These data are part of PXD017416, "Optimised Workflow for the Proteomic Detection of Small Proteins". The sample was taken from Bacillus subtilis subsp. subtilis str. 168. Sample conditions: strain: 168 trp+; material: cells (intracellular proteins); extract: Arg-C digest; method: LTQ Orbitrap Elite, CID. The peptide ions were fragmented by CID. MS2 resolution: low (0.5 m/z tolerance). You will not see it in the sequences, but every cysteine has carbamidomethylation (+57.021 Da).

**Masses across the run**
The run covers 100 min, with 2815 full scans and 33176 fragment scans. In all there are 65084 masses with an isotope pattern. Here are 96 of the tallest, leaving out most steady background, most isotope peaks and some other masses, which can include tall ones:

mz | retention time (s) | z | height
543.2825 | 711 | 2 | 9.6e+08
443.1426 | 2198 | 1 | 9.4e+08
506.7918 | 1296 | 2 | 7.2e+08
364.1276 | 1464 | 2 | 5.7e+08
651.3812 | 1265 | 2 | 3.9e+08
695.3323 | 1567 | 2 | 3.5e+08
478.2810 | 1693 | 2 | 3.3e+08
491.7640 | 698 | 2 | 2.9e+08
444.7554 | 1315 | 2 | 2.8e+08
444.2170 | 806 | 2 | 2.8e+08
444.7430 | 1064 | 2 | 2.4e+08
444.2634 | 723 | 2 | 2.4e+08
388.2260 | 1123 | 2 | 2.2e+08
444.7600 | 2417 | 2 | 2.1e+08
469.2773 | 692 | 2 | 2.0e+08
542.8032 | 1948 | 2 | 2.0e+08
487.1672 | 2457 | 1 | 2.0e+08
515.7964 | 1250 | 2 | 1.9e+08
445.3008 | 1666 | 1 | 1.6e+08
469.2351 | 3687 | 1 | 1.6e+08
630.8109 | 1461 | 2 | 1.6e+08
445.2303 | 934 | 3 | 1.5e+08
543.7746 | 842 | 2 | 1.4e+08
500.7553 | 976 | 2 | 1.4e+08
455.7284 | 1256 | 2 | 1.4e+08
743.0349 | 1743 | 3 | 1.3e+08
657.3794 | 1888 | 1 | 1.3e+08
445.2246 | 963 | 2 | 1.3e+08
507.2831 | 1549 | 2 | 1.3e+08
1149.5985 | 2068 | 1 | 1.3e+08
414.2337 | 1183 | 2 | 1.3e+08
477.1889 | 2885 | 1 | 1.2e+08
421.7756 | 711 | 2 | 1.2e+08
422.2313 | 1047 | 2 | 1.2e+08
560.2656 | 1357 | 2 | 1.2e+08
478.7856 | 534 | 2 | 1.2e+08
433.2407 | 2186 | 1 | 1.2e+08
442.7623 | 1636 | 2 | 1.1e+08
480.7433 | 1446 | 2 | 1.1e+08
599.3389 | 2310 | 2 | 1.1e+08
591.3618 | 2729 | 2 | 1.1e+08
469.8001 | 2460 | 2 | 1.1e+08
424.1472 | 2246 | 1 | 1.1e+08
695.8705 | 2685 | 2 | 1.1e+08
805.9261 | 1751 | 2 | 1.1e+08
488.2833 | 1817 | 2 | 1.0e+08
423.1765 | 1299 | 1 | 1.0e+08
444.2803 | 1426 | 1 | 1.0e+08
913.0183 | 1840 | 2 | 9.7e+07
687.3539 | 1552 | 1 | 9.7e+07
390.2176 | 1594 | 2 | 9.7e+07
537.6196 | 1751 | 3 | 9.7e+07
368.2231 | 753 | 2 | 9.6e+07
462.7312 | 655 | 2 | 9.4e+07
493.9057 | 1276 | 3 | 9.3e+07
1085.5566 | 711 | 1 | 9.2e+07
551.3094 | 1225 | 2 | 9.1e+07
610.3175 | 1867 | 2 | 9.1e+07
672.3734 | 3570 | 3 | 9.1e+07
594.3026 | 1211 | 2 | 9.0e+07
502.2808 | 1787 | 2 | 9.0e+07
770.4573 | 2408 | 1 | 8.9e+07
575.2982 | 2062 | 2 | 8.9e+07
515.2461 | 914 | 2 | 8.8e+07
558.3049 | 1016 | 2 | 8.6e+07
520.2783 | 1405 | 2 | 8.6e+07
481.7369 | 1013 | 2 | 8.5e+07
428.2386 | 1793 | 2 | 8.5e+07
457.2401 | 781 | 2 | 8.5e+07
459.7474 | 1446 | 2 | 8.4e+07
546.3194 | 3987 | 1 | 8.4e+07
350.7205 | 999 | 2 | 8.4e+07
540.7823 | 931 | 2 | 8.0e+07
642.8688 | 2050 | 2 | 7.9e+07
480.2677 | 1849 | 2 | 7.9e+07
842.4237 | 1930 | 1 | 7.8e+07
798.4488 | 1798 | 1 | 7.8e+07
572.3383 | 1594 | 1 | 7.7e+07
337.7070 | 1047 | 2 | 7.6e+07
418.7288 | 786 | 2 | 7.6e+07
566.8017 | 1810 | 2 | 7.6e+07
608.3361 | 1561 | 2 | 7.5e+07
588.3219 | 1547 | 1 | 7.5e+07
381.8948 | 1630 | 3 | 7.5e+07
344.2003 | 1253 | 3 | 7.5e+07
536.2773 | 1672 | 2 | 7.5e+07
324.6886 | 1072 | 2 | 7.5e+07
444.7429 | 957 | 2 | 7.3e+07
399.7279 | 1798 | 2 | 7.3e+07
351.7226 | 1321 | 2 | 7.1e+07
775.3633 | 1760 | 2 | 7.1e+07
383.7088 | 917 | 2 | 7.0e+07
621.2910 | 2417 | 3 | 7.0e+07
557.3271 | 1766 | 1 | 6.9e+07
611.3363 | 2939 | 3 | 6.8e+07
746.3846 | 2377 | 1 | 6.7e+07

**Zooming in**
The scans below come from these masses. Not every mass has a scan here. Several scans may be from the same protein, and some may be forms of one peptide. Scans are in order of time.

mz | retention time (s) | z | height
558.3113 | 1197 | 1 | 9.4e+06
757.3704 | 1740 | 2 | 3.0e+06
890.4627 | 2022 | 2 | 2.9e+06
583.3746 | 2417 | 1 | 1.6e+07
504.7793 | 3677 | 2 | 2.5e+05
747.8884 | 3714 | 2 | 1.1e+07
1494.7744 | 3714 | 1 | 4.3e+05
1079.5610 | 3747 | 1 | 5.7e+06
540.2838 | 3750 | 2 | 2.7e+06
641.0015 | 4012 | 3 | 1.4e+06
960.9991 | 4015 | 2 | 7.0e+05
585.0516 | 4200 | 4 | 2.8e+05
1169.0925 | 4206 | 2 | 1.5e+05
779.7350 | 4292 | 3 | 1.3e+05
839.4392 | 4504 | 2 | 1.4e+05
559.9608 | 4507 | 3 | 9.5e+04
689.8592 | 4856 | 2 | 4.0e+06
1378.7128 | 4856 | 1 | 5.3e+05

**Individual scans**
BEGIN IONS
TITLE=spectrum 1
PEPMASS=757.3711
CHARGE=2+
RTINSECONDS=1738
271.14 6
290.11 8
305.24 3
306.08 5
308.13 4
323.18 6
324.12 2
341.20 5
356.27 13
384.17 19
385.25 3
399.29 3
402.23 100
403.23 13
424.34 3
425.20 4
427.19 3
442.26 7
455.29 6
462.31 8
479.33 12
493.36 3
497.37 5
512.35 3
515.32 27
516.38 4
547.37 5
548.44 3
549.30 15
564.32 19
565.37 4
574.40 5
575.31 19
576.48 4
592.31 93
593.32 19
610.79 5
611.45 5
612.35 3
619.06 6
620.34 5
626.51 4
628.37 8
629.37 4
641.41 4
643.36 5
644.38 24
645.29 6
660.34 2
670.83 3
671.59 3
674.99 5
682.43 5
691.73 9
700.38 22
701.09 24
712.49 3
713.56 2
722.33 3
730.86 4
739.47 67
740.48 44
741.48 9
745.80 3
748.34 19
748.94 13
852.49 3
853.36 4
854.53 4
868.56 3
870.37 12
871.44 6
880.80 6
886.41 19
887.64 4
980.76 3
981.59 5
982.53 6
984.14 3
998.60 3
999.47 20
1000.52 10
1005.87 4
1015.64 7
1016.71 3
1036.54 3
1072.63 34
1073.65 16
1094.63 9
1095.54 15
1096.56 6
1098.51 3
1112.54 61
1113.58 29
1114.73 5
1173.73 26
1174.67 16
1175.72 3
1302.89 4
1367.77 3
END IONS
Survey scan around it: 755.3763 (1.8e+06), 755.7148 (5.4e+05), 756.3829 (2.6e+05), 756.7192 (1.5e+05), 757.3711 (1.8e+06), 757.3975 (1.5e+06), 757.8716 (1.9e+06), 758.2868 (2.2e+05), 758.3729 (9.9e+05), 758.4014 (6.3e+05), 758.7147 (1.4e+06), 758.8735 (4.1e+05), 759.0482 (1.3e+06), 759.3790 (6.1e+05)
Top candidate: NPQ[+0.9840]TGEEIEIPASK (confidence 0.95)
Source protein: DNA-binding protein HU 1 (hbs, P08821)
Annotated peaks:
- 305.24: y3
- 323.18: b3-H2O
- 341.20: b3
- 384.17: y4-H2O
- 402.23: y4
- 403.23: y4 isotope
- 425.20: b4-NH3
- 442.26: b4
- 497.37: y5-H2O
- 515.32: y5
- 516.38: y5 isotope
- 628.37: b6
- 629.37: b6 isotope
- 644.38: y6
- 645.29: y6 isotope
- 700.38: y13++
- 748.34: precursor-H2O++
- 852.49: b8-H2O
- 853.36: b8-NH3
- 868.56: y8-H2O
- 870.37: b8
- 871.44: b8 isotope
- 886.41: y8
- 998.60: y9-NH3
- 999.47: b9
- 1000.52: b9 isotope
- 1015.64: y9
- 1016.71: y9 isotope
- 1072.63: y10
- 1073.65: y10 isotope
- 1095.54: b10-NH3
- 1096.56: b10-NH3 isotope
- 1112.54: b10
- 1113.58: b10 isotope
- 1173.73: y11
- 1174.67: y11 isotope
- 1367.77: b13

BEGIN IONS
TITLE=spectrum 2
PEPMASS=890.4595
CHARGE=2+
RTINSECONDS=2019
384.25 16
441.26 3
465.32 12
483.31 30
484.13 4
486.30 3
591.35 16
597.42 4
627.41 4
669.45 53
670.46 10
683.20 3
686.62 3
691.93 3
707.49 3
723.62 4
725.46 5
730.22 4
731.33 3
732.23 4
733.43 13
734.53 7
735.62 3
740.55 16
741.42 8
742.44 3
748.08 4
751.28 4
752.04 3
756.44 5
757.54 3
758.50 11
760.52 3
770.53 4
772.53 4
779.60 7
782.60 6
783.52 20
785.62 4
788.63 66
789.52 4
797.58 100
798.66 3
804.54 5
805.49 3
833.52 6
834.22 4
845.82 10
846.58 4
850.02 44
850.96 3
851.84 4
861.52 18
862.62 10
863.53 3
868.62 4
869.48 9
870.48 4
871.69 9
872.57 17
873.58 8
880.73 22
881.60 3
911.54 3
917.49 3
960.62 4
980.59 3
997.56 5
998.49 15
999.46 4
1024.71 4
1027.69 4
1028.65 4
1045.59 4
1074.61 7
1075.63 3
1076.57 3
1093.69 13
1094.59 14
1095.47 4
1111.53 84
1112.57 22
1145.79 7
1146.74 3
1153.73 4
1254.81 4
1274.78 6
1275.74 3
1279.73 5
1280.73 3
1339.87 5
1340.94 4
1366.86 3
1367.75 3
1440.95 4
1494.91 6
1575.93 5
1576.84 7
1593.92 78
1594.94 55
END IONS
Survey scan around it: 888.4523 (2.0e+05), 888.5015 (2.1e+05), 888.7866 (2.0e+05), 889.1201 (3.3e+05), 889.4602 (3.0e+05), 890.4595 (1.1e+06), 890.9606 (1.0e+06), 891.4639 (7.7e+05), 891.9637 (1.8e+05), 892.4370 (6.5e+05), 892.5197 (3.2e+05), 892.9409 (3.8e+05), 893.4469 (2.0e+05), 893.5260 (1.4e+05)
Top candidate: NPQTGEEIEIPASKVPA (confidence 0.99)
Source protein: DNA-binding protein HU 1 (hbs, P08821)
Annotated peaks:
- 441.26: b4
- 483.31: y5-H2O
- 484.13: y5-H2O isotope
- 627.41: b6
- 669.45: y7
- 670.46: y7 isotope
- 756.44: b7
- 757.54: b7 isotope
- 782.60: y8
- 788.63: b15-H2O++
- 797.58: b15++
- 869.48: b8
- 870.48: b8 isotope
- 911.54: y9
- 980.59: b9-H2O
- 998.49: b9
- 999.46: b9 isotope
- 1024.71: y10
- 1093.69: b10-H2O
- 1094.59: b10-NH3
- 1095.47: b10-NH3 isotope
- 1111.53: b10
- 1112.57: b10 isotope
- 1153.73: y11
- 1279.73: b12
- 1280.73: b12 isotope
- 1339.87: y13
- 1340.94: y13 isotope
- 1366.86: b13
- 1367.75: b13 isotope
- 1440.95: y14
- 1494.91: b14
- 1575.93: b15-H2O
- 1576.84: b15-NH3
- 1593.92: b15
- 1594.94: b15 isotope

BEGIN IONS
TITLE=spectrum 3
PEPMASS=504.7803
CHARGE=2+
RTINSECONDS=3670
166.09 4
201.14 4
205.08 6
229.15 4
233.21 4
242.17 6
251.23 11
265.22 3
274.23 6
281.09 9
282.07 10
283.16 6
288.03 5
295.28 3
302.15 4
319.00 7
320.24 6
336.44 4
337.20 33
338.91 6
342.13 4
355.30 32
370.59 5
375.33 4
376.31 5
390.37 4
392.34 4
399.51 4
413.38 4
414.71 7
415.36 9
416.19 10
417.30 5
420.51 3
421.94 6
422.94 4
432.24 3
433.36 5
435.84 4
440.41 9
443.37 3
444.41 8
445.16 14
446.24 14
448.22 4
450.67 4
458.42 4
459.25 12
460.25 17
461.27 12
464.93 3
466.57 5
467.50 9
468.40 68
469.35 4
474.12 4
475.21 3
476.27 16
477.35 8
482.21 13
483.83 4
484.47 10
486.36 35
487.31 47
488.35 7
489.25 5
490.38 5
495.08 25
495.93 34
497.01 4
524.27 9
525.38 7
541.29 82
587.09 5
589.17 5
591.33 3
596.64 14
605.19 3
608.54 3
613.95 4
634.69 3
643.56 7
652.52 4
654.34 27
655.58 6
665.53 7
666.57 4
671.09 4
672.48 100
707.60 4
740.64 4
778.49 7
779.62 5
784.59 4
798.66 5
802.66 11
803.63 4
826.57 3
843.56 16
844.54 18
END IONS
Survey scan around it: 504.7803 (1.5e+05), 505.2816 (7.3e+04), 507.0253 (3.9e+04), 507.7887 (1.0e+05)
Top candidate: IQLIGFGNF (confidence 0.99)
Source protein: DNA-binding protein HU 1 (hbs, P08821)
Annotated peaks:
- 166.09: y1
- 242.17: b2
- 337.20: y3
- 355.30: b3
- 440.41: a4
- 468.40: b4
- 469.35: b4 isotope
- 495.93: precursor-H2O++
- 524.27: y5-NH3
- 541.29: y5
- 654.34: y6
- 672.48: b6
- 843.56: b8

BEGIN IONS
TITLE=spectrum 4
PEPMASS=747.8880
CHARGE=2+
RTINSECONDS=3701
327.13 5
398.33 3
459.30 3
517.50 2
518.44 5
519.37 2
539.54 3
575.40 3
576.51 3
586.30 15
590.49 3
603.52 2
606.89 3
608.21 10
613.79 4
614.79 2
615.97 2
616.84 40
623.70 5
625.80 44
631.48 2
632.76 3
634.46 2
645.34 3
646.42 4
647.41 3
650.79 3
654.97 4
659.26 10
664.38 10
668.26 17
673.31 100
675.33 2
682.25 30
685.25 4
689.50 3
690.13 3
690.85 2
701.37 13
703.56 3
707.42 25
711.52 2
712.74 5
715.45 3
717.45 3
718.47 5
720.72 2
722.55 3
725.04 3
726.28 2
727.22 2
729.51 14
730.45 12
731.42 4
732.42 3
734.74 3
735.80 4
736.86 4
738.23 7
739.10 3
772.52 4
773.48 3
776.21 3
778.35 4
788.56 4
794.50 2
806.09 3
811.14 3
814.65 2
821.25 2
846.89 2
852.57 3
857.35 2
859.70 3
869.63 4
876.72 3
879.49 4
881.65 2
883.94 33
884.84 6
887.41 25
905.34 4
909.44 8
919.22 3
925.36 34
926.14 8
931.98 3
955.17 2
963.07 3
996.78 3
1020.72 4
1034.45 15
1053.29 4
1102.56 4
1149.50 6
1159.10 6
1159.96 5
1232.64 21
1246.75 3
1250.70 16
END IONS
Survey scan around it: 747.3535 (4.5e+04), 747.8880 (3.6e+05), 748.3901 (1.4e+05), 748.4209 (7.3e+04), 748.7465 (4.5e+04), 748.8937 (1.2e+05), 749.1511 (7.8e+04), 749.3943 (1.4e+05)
Top candidate: DATKAVDSVFDTIL (confidence 0.99)
Source protein: DNA-binding protein HU 1 (hbs, P08821)
Annotated peaks:
- 459.30: a5
- 586.30: b6
- 608.21: y5
- 616.84: b12-H2O++
- 625.80: b12++
- 673.31: a7 or b13-H2O++
- 682.25: b13++
- 701.37: b7
- 707.42: y6
- 794.50: y7
- 887.41: b9
- 909.44: y8
- 1034.45: b10
- 1149.50: b11
- 1232.64: b12-H2O
- 1250.70: b12

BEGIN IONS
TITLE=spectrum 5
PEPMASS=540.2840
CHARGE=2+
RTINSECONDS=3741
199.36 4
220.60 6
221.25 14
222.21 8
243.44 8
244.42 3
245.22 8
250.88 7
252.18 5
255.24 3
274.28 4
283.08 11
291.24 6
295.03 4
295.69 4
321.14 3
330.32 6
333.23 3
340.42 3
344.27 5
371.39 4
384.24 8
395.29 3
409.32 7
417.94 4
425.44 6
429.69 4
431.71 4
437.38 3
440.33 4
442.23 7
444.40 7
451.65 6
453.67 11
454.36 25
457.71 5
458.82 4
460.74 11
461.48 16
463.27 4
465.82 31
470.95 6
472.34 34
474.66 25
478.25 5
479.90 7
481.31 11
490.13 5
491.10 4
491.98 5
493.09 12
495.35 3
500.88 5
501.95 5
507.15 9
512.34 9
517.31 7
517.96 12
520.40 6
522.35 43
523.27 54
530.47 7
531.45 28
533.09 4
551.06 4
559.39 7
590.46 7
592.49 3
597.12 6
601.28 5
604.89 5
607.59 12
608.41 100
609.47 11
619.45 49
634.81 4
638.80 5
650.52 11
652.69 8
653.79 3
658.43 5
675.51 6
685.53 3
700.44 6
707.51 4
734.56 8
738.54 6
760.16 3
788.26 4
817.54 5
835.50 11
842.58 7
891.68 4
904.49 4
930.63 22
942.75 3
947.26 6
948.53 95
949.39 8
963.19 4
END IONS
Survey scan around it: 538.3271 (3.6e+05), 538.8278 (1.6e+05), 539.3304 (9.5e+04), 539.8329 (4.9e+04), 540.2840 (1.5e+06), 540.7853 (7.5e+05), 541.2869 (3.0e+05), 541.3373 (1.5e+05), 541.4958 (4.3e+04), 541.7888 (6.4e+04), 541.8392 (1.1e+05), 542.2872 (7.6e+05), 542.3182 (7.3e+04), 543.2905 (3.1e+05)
Relative to scan 4, the neutral mass is about 415.21 Da lighter. Recurring here: that scan's y5 and y6. Shifted by that mass: that scan's b9 to 472.34 (b5 here), b10 to 619.45 (b6 here), b11 to 734.56 (b7 here), b12 to 835.50 (b8 here).
Top candidate: AVDSVFDTIL (confidence 0.99)
Source protein: DNA-binding protein HU 1 (hbs, P08821)
Annotated peaks:
- 245.22: y2
- 454.36: b5-H2O
- 461.48: y4
- 472.34: b5
- 531.45: precursor-H2O++
- 590.46: y5-H2O
- 608.41: y5
- 609.47: y5 isotope
- 619.45: b6
- 707.51: y6
- 734.56: b7
- 817.54: b8-H2O
- 835.50: b8
- 930.63: b9-H2O
- 948.53: b9
- 949.39: b9 isotope

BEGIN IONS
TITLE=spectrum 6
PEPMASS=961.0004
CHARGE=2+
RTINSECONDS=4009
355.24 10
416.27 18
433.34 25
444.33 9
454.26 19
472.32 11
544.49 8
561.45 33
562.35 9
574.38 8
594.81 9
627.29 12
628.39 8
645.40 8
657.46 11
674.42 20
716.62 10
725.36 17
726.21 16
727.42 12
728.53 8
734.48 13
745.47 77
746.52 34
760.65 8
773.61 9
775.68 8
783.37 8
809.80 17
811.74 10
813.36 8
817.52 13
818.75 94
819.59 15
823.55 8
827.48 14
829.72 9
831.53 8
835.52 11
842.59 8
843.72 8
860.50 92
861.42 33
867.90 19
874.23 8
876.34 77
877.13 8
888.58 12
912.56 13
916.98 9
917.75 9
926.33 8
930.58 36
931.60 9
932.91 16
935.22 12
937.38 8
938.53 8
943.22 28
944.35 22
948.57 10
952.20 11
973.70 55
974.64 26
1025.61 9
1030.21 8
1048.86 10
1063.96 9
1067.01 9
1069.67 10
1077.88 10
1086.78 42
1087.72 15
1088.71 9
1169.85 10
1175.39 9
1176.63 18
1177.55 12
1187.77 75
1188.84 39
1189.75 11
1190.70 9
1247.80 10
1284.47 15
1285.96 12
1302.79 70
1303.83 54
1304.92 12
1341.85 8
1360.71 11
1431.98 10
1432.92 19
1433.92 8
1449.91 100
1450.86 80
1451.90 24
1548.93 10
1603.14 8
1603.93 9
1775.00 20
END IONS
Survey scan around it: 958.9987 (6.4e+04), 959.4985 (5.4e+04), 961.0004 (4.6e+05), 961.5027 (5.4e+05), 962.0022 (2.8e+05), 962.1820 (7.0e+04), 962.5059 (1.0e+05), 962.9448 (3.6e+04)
Against scan 5, this peptide measures about 841.43 Da heavier. The peaks in common include that scan's b5, b7, b8 and b9. Shifted by that mass: scan 5's y2 to 1086.78 (y10 here), y4 to 1302.79 (y12 here), y5 to 1449.91 (y13 here), y6 to 1548.93 (y14 here).
Top candidate: AVDSVFDTILDALKNGDK (confidence 0.99)
Source protein: DNA-binding protein HU 1 (hbs, P08821)
Annotated peaks:
- 355.24: b4-H2O
- 416.27: y4-NH3
- 433.34: y4
- 444.33: a5
- 454.26: b5-H2O
- 472.32: b5
- 561.45: y5
- 562.35: y5 isotope
- 657.46: y6-NH3
- 674.42: y6
- 734.48: b7
- 745.47: y7
- 746.52: y7 isotope
- 817.52: b8-H2O
- 818.75: y15++
- 835.52: b8
- 842.59: y8-H2O
- 860.50: y8
- 861.42: y8 isotope
- 876.34: y16++
- 930.58: b9-H2O
- 931.60: b9-H2O isotope
- 948.57: b9
- 952.20: precursor-H2O++
- 973.70: y9
- 974.64: y9 isotope
- 1069.67: y10-NH3
- 1086.78: y10
- 1087.72: y10 isotope
- 1176.63: b11
- 1177.55: b11 isotope
- 1187.77: y11
- 1188.84: y11 isotope
- 1247.80: b12
- 1302.79: y12
- 1303.83: y12 isotope
- 1360.71: b13
- 1449.91: y13
- 1450.86: y13 isotope
- 1548.93: y14
- 1775.00: b17

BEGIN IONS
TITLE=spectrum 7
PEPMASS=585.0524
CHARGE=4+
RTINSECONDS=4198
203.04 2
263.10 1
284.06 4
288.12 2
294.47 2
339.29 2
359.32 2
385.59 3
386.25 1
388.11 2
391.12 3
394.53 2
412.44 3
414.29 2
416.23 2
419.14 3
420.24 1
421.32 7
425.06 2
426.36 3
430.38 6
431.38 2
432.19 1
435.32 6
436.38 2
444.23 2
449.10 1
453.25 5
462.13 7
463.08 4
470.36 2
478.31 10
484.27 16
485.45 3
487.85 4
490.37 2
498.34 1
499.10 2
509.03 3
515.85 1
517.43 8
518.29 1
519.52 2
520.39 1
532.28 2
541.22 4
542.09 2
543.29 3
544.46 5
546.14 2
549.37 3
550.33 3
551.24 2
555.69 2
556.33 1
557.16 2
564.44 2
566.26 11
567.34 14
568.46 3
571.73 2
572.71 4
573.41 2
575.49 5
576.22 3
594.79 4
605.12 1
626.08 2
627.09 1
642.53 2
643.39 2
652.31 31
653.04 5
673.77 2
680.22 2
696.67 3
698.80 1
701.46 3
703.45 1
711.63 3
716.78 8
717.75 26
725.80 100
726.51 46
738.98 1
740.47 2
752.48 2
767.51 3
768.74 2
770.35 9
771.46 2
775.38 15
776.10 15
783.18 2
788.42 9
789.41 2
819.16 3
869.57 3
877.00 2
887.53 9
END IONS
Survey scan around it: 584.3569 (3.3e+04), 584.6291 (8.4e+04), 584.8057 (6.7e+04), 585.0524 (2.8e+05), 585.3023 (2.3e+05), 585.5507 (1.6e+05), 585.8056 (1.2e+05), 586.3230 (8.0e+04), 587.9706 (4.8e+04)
Top candidate: DATKAVDSVFDTILDALKN[+0.9840]GDK (confidence 0.80); alternatively another sequence or form (confidence 0.20)
Source protein: DNA-binding protein HU 1 (hbs, P08821), if the peptide is right
Annotated peaks:
- 484.27: y13+++
- 517.43: y14+++
- 566.26: b11-H2O++
- 594.79: y11++
- 652.31: y12++
- 701.46: b7
- 716.78: y13-H2O++
- 717.75: y20+++ or y13-NH3++
- 725.80: y13++
- 770.35: b8-H2O
- 771.46: b8-H2O isotope
- 775.38: y14++
- 788.42: b8
- 789.41: b8 isotope
- 819.16: y15++
- 887.53: b9

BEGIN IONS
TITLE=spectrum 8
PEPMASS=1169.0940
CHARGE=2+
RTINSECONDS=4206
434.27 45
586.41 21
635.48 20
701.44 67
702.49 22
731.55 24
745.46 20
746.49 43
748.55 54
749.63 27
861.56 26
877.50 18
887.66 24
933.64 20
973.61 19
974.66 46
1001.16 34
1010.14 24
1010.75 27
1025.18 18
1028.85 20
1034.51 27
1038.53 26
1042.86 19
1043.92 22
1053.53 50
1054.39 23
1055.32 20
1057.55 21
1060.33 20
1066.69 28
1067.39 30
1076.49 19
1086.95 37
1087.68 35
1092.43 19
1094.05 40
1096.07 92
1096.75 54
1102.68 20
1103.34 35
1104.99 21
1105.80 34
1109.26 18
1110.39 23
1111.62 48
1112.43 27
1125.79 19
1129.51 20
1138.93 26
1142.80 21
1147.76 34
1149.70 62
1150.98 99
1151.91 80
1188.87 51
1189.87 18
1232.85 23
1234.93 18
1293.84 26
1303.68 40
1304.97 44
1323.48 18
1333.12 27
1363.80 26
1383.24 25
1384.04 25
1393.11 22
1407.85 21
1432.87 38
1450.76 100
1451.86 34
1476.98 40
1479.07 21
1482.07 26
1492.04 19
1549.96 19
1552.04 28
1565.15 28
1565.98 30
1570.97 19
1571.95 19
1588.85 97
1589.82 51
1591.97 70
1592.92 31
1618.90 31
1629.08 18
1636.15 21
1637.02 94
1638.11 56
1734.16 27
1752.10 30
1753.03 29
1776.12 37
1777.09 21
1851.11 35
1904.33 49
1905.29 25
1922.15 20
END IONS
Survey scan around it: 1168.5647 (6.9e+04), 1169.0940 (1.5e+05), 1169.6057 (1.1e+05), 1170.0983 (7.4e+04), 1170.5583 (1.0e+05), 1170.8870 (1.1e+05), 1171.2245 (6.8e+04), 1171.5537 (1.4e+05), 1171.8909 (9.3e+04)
Relative to scan 4, the neutral mass is about 842.41 Da heavier. Shared peaks include that scan's b6, b7, b9, b10 and b11. Moved by the same mass: that scan's y5 to 1450.76 (y13 here), y6 to 1549.96 (y14 here), y7 to 1637.02 (y15 here), y8 to 1752.10 (y16 here).
Top candidate: DATKAVDSVFDTILDALKN[+0.9840]GDK (confidence 0.85); alternatively another sequence or form (confidence 0.15)
Source protein: DNA-binding protein HU 1 (hbs, P08821)
Annotated peaks:
- 434.27: y4
- 586.41: b6
- 701.44: b7
- 702.49: b7 isotope
- 746.49: y7
- 861.56: y8
- 887.66: b9
- 974.66: y9
- 1034.51: b10
- 1076.49: y20++
- 1087.68: y10
- 1111.62: y21++
- 1149.70: b11
- 1188.87: y11
- 1189.87: y11 isotope
- 1232.85: b12-H2O
- 1303.68: y12
- 1363.80: b13
- 1450.76: y13
- 1451.86: y13 isotope
- 1476.98: b14
- 1549.96: y14
- 1591.97: b15
- 1592.92: b15 isotope
- 1637.02: y15
- 1638.11: y15 isotope
- 1752.10: y16
- 1753.03: y16 isotope
- 1776.12: b17
- 1777.09: b17 isotope
- 1851.11: y17
- 1904.33: b18
- 1905.29: b18 isotope
- 1922.15: y18

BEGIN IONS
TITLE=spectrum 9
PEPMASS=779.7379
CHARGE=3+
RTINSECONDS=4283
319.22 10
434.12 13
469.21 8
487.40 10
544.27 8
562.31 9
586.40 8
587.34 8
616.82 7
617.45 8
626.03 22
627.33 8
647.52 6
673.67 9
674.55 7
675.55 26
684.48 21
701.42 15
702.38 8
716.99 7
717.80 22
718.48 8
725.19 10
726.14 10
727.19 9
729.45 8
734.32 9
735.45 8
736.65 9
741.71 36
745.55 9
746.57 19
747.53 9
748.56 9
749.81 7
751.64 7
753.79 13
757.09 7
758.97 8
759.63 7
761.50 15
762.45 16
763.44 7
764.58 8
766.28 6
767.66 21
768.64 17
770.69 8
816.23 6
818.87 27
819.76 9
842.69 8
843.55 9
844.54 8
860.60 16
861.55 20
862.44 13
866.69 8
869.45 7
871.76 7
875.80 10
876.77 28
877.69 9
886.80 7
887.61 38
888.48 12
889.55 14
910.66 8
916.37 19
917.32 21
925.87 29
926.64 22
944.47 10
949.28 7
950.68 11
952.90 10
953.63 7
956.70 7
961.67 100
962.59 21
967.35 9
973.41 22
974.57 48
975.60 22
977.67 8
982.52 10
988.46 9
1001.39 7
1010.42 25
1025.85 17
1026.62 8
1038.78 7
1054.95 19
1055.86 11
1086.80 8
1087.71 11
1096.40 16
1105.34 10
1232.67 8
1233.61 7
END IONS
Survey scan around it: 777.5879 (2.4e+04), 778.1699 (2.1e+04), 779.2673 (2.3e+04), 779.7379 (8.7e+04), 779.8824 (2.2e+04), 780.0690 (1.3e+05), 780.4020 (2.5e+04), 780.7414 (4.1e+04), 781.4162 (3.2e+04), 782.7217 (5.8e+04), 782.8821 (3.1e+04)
Same neutral mass as scan 8, at another charge. Shared peaks include that scan's b7, b9, y7, y8, y9 and y10.
Top candidate: DATKAVDSVFDTILDALKN[+0.9840]GDK (confidence 0.95)
Source protein: DNA-binding protein HU 1 (hbs, P08821)
Annotated peaks:
- 319.22: y3
- 487.40: b5
- 562.31: y5
- 626.03: b12++
- 675.55: y6
- 684.48: b7-NH3 or y19+++
- 701.42: b7
- 702.38: b7 isotope
- 716.99: y13-H2O++
- 741.71: y21+++
- 746.57: y7
- 747.53: y7 isotope
- 843.55: y8-H2O
- 861.55: y8
- 862.44: y8 isotope
- 876.77: y16++
- 887.61: b9
- 888.48: b9 isotope
- 952.90: b18++ or y18-H2O++
- 956.70: y9-H2O
- 961.67: y18++
- 974.57: y9
- 975.60: y9 isotope
- 1010.42: b19++
- 1025.85: y19++
- 1038.78: b20++
- 1087.71: y10
- 1096.40: b21++
- 1232.67: b12-H2O
- 1233.61: b12-H2O isotope

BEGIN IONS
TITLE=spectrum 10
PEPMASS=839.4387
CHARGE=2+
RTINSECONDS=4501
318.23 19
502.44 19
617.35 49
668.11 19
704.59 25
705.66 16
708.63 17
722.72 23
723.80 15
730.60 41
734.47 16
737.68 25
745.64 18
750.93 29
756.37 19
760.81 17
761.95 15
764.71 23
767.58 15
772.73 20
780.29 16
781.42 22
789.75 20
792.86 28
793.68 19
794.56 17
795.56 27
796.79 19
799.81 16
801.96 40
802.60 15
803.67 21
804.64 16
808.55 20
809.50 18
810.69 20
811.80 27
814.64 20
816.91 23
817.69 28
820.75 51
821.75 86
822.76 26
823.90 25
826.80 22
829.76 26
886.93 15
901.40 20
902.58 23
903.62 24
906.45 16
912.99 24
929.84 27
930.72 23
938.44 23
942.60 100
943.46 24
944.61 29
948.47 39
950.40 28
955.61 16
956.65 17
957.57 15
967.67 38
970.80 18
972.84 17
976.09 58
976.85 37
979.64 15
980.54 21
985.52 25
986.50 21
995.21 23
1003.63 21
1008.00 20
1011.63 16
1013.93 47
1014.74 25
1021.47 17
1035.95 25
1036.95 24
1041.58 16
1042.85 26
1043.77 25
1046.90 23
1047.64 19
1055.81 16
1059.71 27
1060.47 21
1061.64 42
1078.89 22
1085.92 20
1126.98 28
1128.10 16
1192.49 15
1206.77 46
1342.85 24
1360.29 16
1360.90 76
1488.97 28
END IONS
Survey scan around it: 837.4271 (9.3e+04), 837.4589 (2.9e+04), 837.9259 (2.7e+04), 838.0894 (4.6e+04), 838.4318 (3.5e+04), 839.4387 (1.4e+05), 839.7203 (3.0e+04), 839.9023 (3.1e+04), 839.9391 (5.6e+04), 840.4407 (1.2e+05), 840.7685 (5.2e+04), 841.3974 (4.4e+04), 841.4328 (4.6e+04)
Relative to scan 6, this peptide measures about 243.12 Da lighter. The peaks in common include that scan's b7, b9 and b13. Shifted by that mass: that scan's y5 to 318.23 (y3 here), y7 to 502.44 (y5 here), y8 to 617.35 (y6 here), y9 to 730.60 (y7 here), y11 to 944.61 (y9 here).
Top candidate: AVDSVFDTILDALKNG (confidence 0.99)
Source protein: DNA-binding protein HU 1 (hbs, P08821)
Annotated peaks:
- 318.23: y3
- 502.44: y5
- 617.35: y6
- 730.60: y7
- 734.47: b7
- 801.96: b15++
- 944.61: y9
- 948.47: b9
- 1059.71: y10
- 1061.64: b10
- 1206.77: y11
- 1342.85: b13-H2O
- 1360.90: b13
- 1488.97: b14

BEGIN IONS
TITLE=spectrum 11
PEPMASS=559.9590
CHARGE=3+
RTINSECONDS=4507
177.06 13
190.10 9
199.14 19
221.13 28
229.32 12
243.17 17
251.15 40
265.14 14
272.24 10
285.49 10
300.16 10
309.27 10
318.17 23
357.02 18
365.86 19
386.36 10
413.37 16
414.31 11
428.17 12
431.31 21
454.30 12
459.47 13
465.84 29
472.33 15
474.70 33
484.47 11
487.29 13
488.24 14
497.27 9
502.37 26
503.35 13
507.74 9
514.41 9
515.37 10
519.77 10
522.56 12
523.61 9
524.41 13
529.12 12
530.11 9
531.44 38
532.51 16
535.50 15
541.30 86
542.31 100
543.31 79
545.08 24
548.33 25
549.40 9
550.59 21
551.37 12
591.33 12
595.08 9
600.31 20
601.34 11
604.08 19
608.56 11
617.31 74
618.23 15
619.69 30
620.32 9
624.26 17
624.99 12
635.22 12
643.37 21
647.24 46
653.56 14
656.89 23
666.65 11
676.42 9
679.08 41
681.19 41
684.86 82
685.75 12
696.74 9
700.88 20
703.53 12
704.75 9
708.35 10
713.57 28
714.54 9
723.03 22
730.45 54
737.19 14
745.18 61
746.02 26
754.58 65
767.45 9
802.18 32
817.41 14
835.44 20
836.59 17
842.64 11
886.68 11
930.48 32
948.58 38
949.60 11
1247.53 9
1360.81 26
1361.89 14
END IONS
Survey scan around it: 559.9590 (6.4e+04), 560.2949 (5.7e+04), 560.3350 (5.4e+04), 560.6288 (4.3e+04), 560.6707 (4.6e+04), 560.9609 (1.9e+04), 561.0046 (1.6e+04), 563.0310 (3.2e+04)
The same neutral mass as scan 10, in a different charge state and at about the same time. Shared peaks include scan 10's b9, b13, b15++, y3, y5, y6 and y7.
Top candidate: AVDSVFDTILDALKNG (confidence 0.99)
Source protein: DNA-binding protein HU 1 (hbs, P08821)
Annotated peaks:
- 190.10: y2
- 309.27: y6++
- 318.17: y3
- 413.37: y4-H2O or y8-H2O++
- 431.31: y4
- 454.30: b5-H2O
- 472.33: b5
- 474.70: b9++
- 502.37: y5
- 531.44: b10++
- 604.08: y11++
- 617.31: y6
- 618.23: y6 isotope
- 653.56: y12++
- 681.19: b13++
- 730.45: y7
- 745.18: b14++
- 754.58: y14++
- 802.18: b15++
- 817.41: b8-H2O
- 835.44: b8
- 948.58: b9
- 949.60: b9 isotope
- 1360.81: b13
- 1361.89: b13 isotope

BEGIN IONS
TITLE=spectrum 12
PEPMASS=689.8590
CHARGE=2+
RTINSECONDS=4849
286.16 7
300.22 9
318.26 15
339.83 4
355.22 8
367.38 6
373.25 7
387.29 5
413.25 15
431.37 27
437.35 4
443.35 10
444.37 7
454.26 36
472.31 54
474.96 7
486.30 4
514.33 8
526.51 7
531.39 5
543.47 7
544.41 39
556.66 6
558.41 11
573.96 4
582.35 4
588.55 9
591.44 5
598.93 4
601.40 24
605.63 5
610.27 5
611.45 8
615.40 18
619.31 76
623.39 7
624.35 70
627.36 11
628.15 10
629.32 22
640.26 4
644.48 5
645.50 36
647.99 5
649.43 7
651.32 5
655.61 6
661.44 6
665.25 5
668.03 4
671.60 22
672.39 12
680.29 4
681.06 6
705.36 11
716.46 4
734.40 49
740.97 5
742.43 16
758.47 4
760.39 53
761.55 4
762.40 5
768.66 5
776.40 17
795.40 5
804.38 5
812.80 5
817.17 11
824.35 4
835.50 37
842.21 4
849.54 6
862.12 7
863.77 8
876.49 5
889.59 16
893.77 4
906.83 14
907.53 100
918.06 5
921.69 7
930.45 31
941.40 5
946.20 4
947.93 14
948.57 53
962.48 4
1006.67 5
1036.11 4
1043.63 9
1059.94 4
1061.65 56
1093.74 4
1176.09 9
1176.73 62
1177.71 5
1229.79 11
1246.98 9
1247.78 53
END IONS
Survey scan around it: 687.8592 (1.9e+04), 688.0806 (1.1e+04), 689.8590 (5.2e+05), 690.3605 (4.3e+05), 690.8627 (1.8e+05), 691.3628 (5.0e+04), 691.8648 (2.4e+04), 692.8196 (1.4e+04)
Against scan 5, this peptide measures about 299.15 Da heavier. Shared peaks include that scan's b5, b6, b7, b8 and b9. Moved by the same mass: scan 5's y2 to 544.41 (y5 here), y4 to 760.39 (y7 here), y5 to 907.53 (y8 here), y6 to 1006.67 (y9 here).
Top candidate: AVDSVFDTILDAL (confidence 0.99)
Source protein: DNA-binding protein HU 1 (hbs, P08821)
Annotated peaks:
- 286.16: b3
- 300.22: y3-H2O
- 318.26: y3
- 355.22: b4-H2O
- 373.25: b4
- 413.25: y4-H2O
- 431.37: y4
- 454.26: b5-H2O
- 472.31: b5
- 526.51: y5-H2O
- 544.41: y5
- 591.44: a6
- 601.40: b6-H2O
- 619.31: b6
- 645.50: y6
- 716.46: b7-H2O
- 734.40: b7
- 742.43: y7-H2O
- 760.39: y7
- 761.55: y7 isotope
- 835.50: b8
- 889.59: y8-H2O
- 907.53: y8
- 930.45: b9-H2O
- 948.57: b9
- 1006.67: y9
- 1043.63: b10-H2O
- 1061.65: b10
- 1093.74: y10
- 1176.73: b11
- 1177.71: b11 isotope
- 1229.79: b12-H2O
- 1247.78: b12

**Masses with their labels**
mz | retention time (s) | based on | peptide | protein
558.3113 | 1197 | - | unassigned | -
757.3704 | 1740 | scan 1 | NPQ[+0.9840]TGEEIEIPASK | hbs
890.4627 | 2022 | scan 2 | NPQTGEEIEIPASKVPA | hbs
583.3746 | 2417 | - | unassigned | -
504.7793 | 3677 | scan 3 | IQLIGFGNF | hbs
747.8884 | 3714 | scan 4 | DATKAVDSVFDTIL | hbs
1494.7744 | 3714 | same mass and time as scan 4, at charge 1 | DATKAVDSVFDTIL | hbs
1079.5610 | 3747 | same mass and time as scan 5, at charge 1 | AVDSVFDTIL | hbs
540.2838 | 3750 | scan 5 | AVDSVFDTIL | hbs
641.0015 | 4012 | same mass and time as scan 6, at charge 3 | AVDSVFDTILDALKNGDK | hbs
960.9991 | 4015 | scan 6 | AVDSVFDTILDALKNGDK | hbs
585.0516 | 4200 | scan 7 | DATKAVDSVFDTILDALKN[+0.9840]GDK (uncertain) | hbs, if the peptide is right
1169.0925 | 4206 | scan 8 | DATKAVDSVFDTILDALKN[+0.9840]GDK | hbs
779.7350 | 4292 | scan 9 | DATKAVDSVFDTILDALKN[+0.9840]GDK | hbs
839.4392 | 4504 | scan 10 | AVDSVFDTILDALKNG | hbs
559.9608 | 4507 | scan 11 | AVDSVFDTILDALKNG | hbs
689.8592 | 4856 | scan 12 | AVDSVFDTILDAL | hbs
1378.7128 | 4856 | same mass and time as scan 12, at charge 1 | AVDSVFDTILDAL | hbs

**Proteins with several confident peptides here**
- Scans 1, 2, 3, 4, 5, 6, 8, 9, 10, 11 and 12: 9 peptides of DNA-binding protein HU 1 (hbs, P08821). These scans cover residues 20-50 and 62-78 of its 92 residues. Scan 7 may belong here too.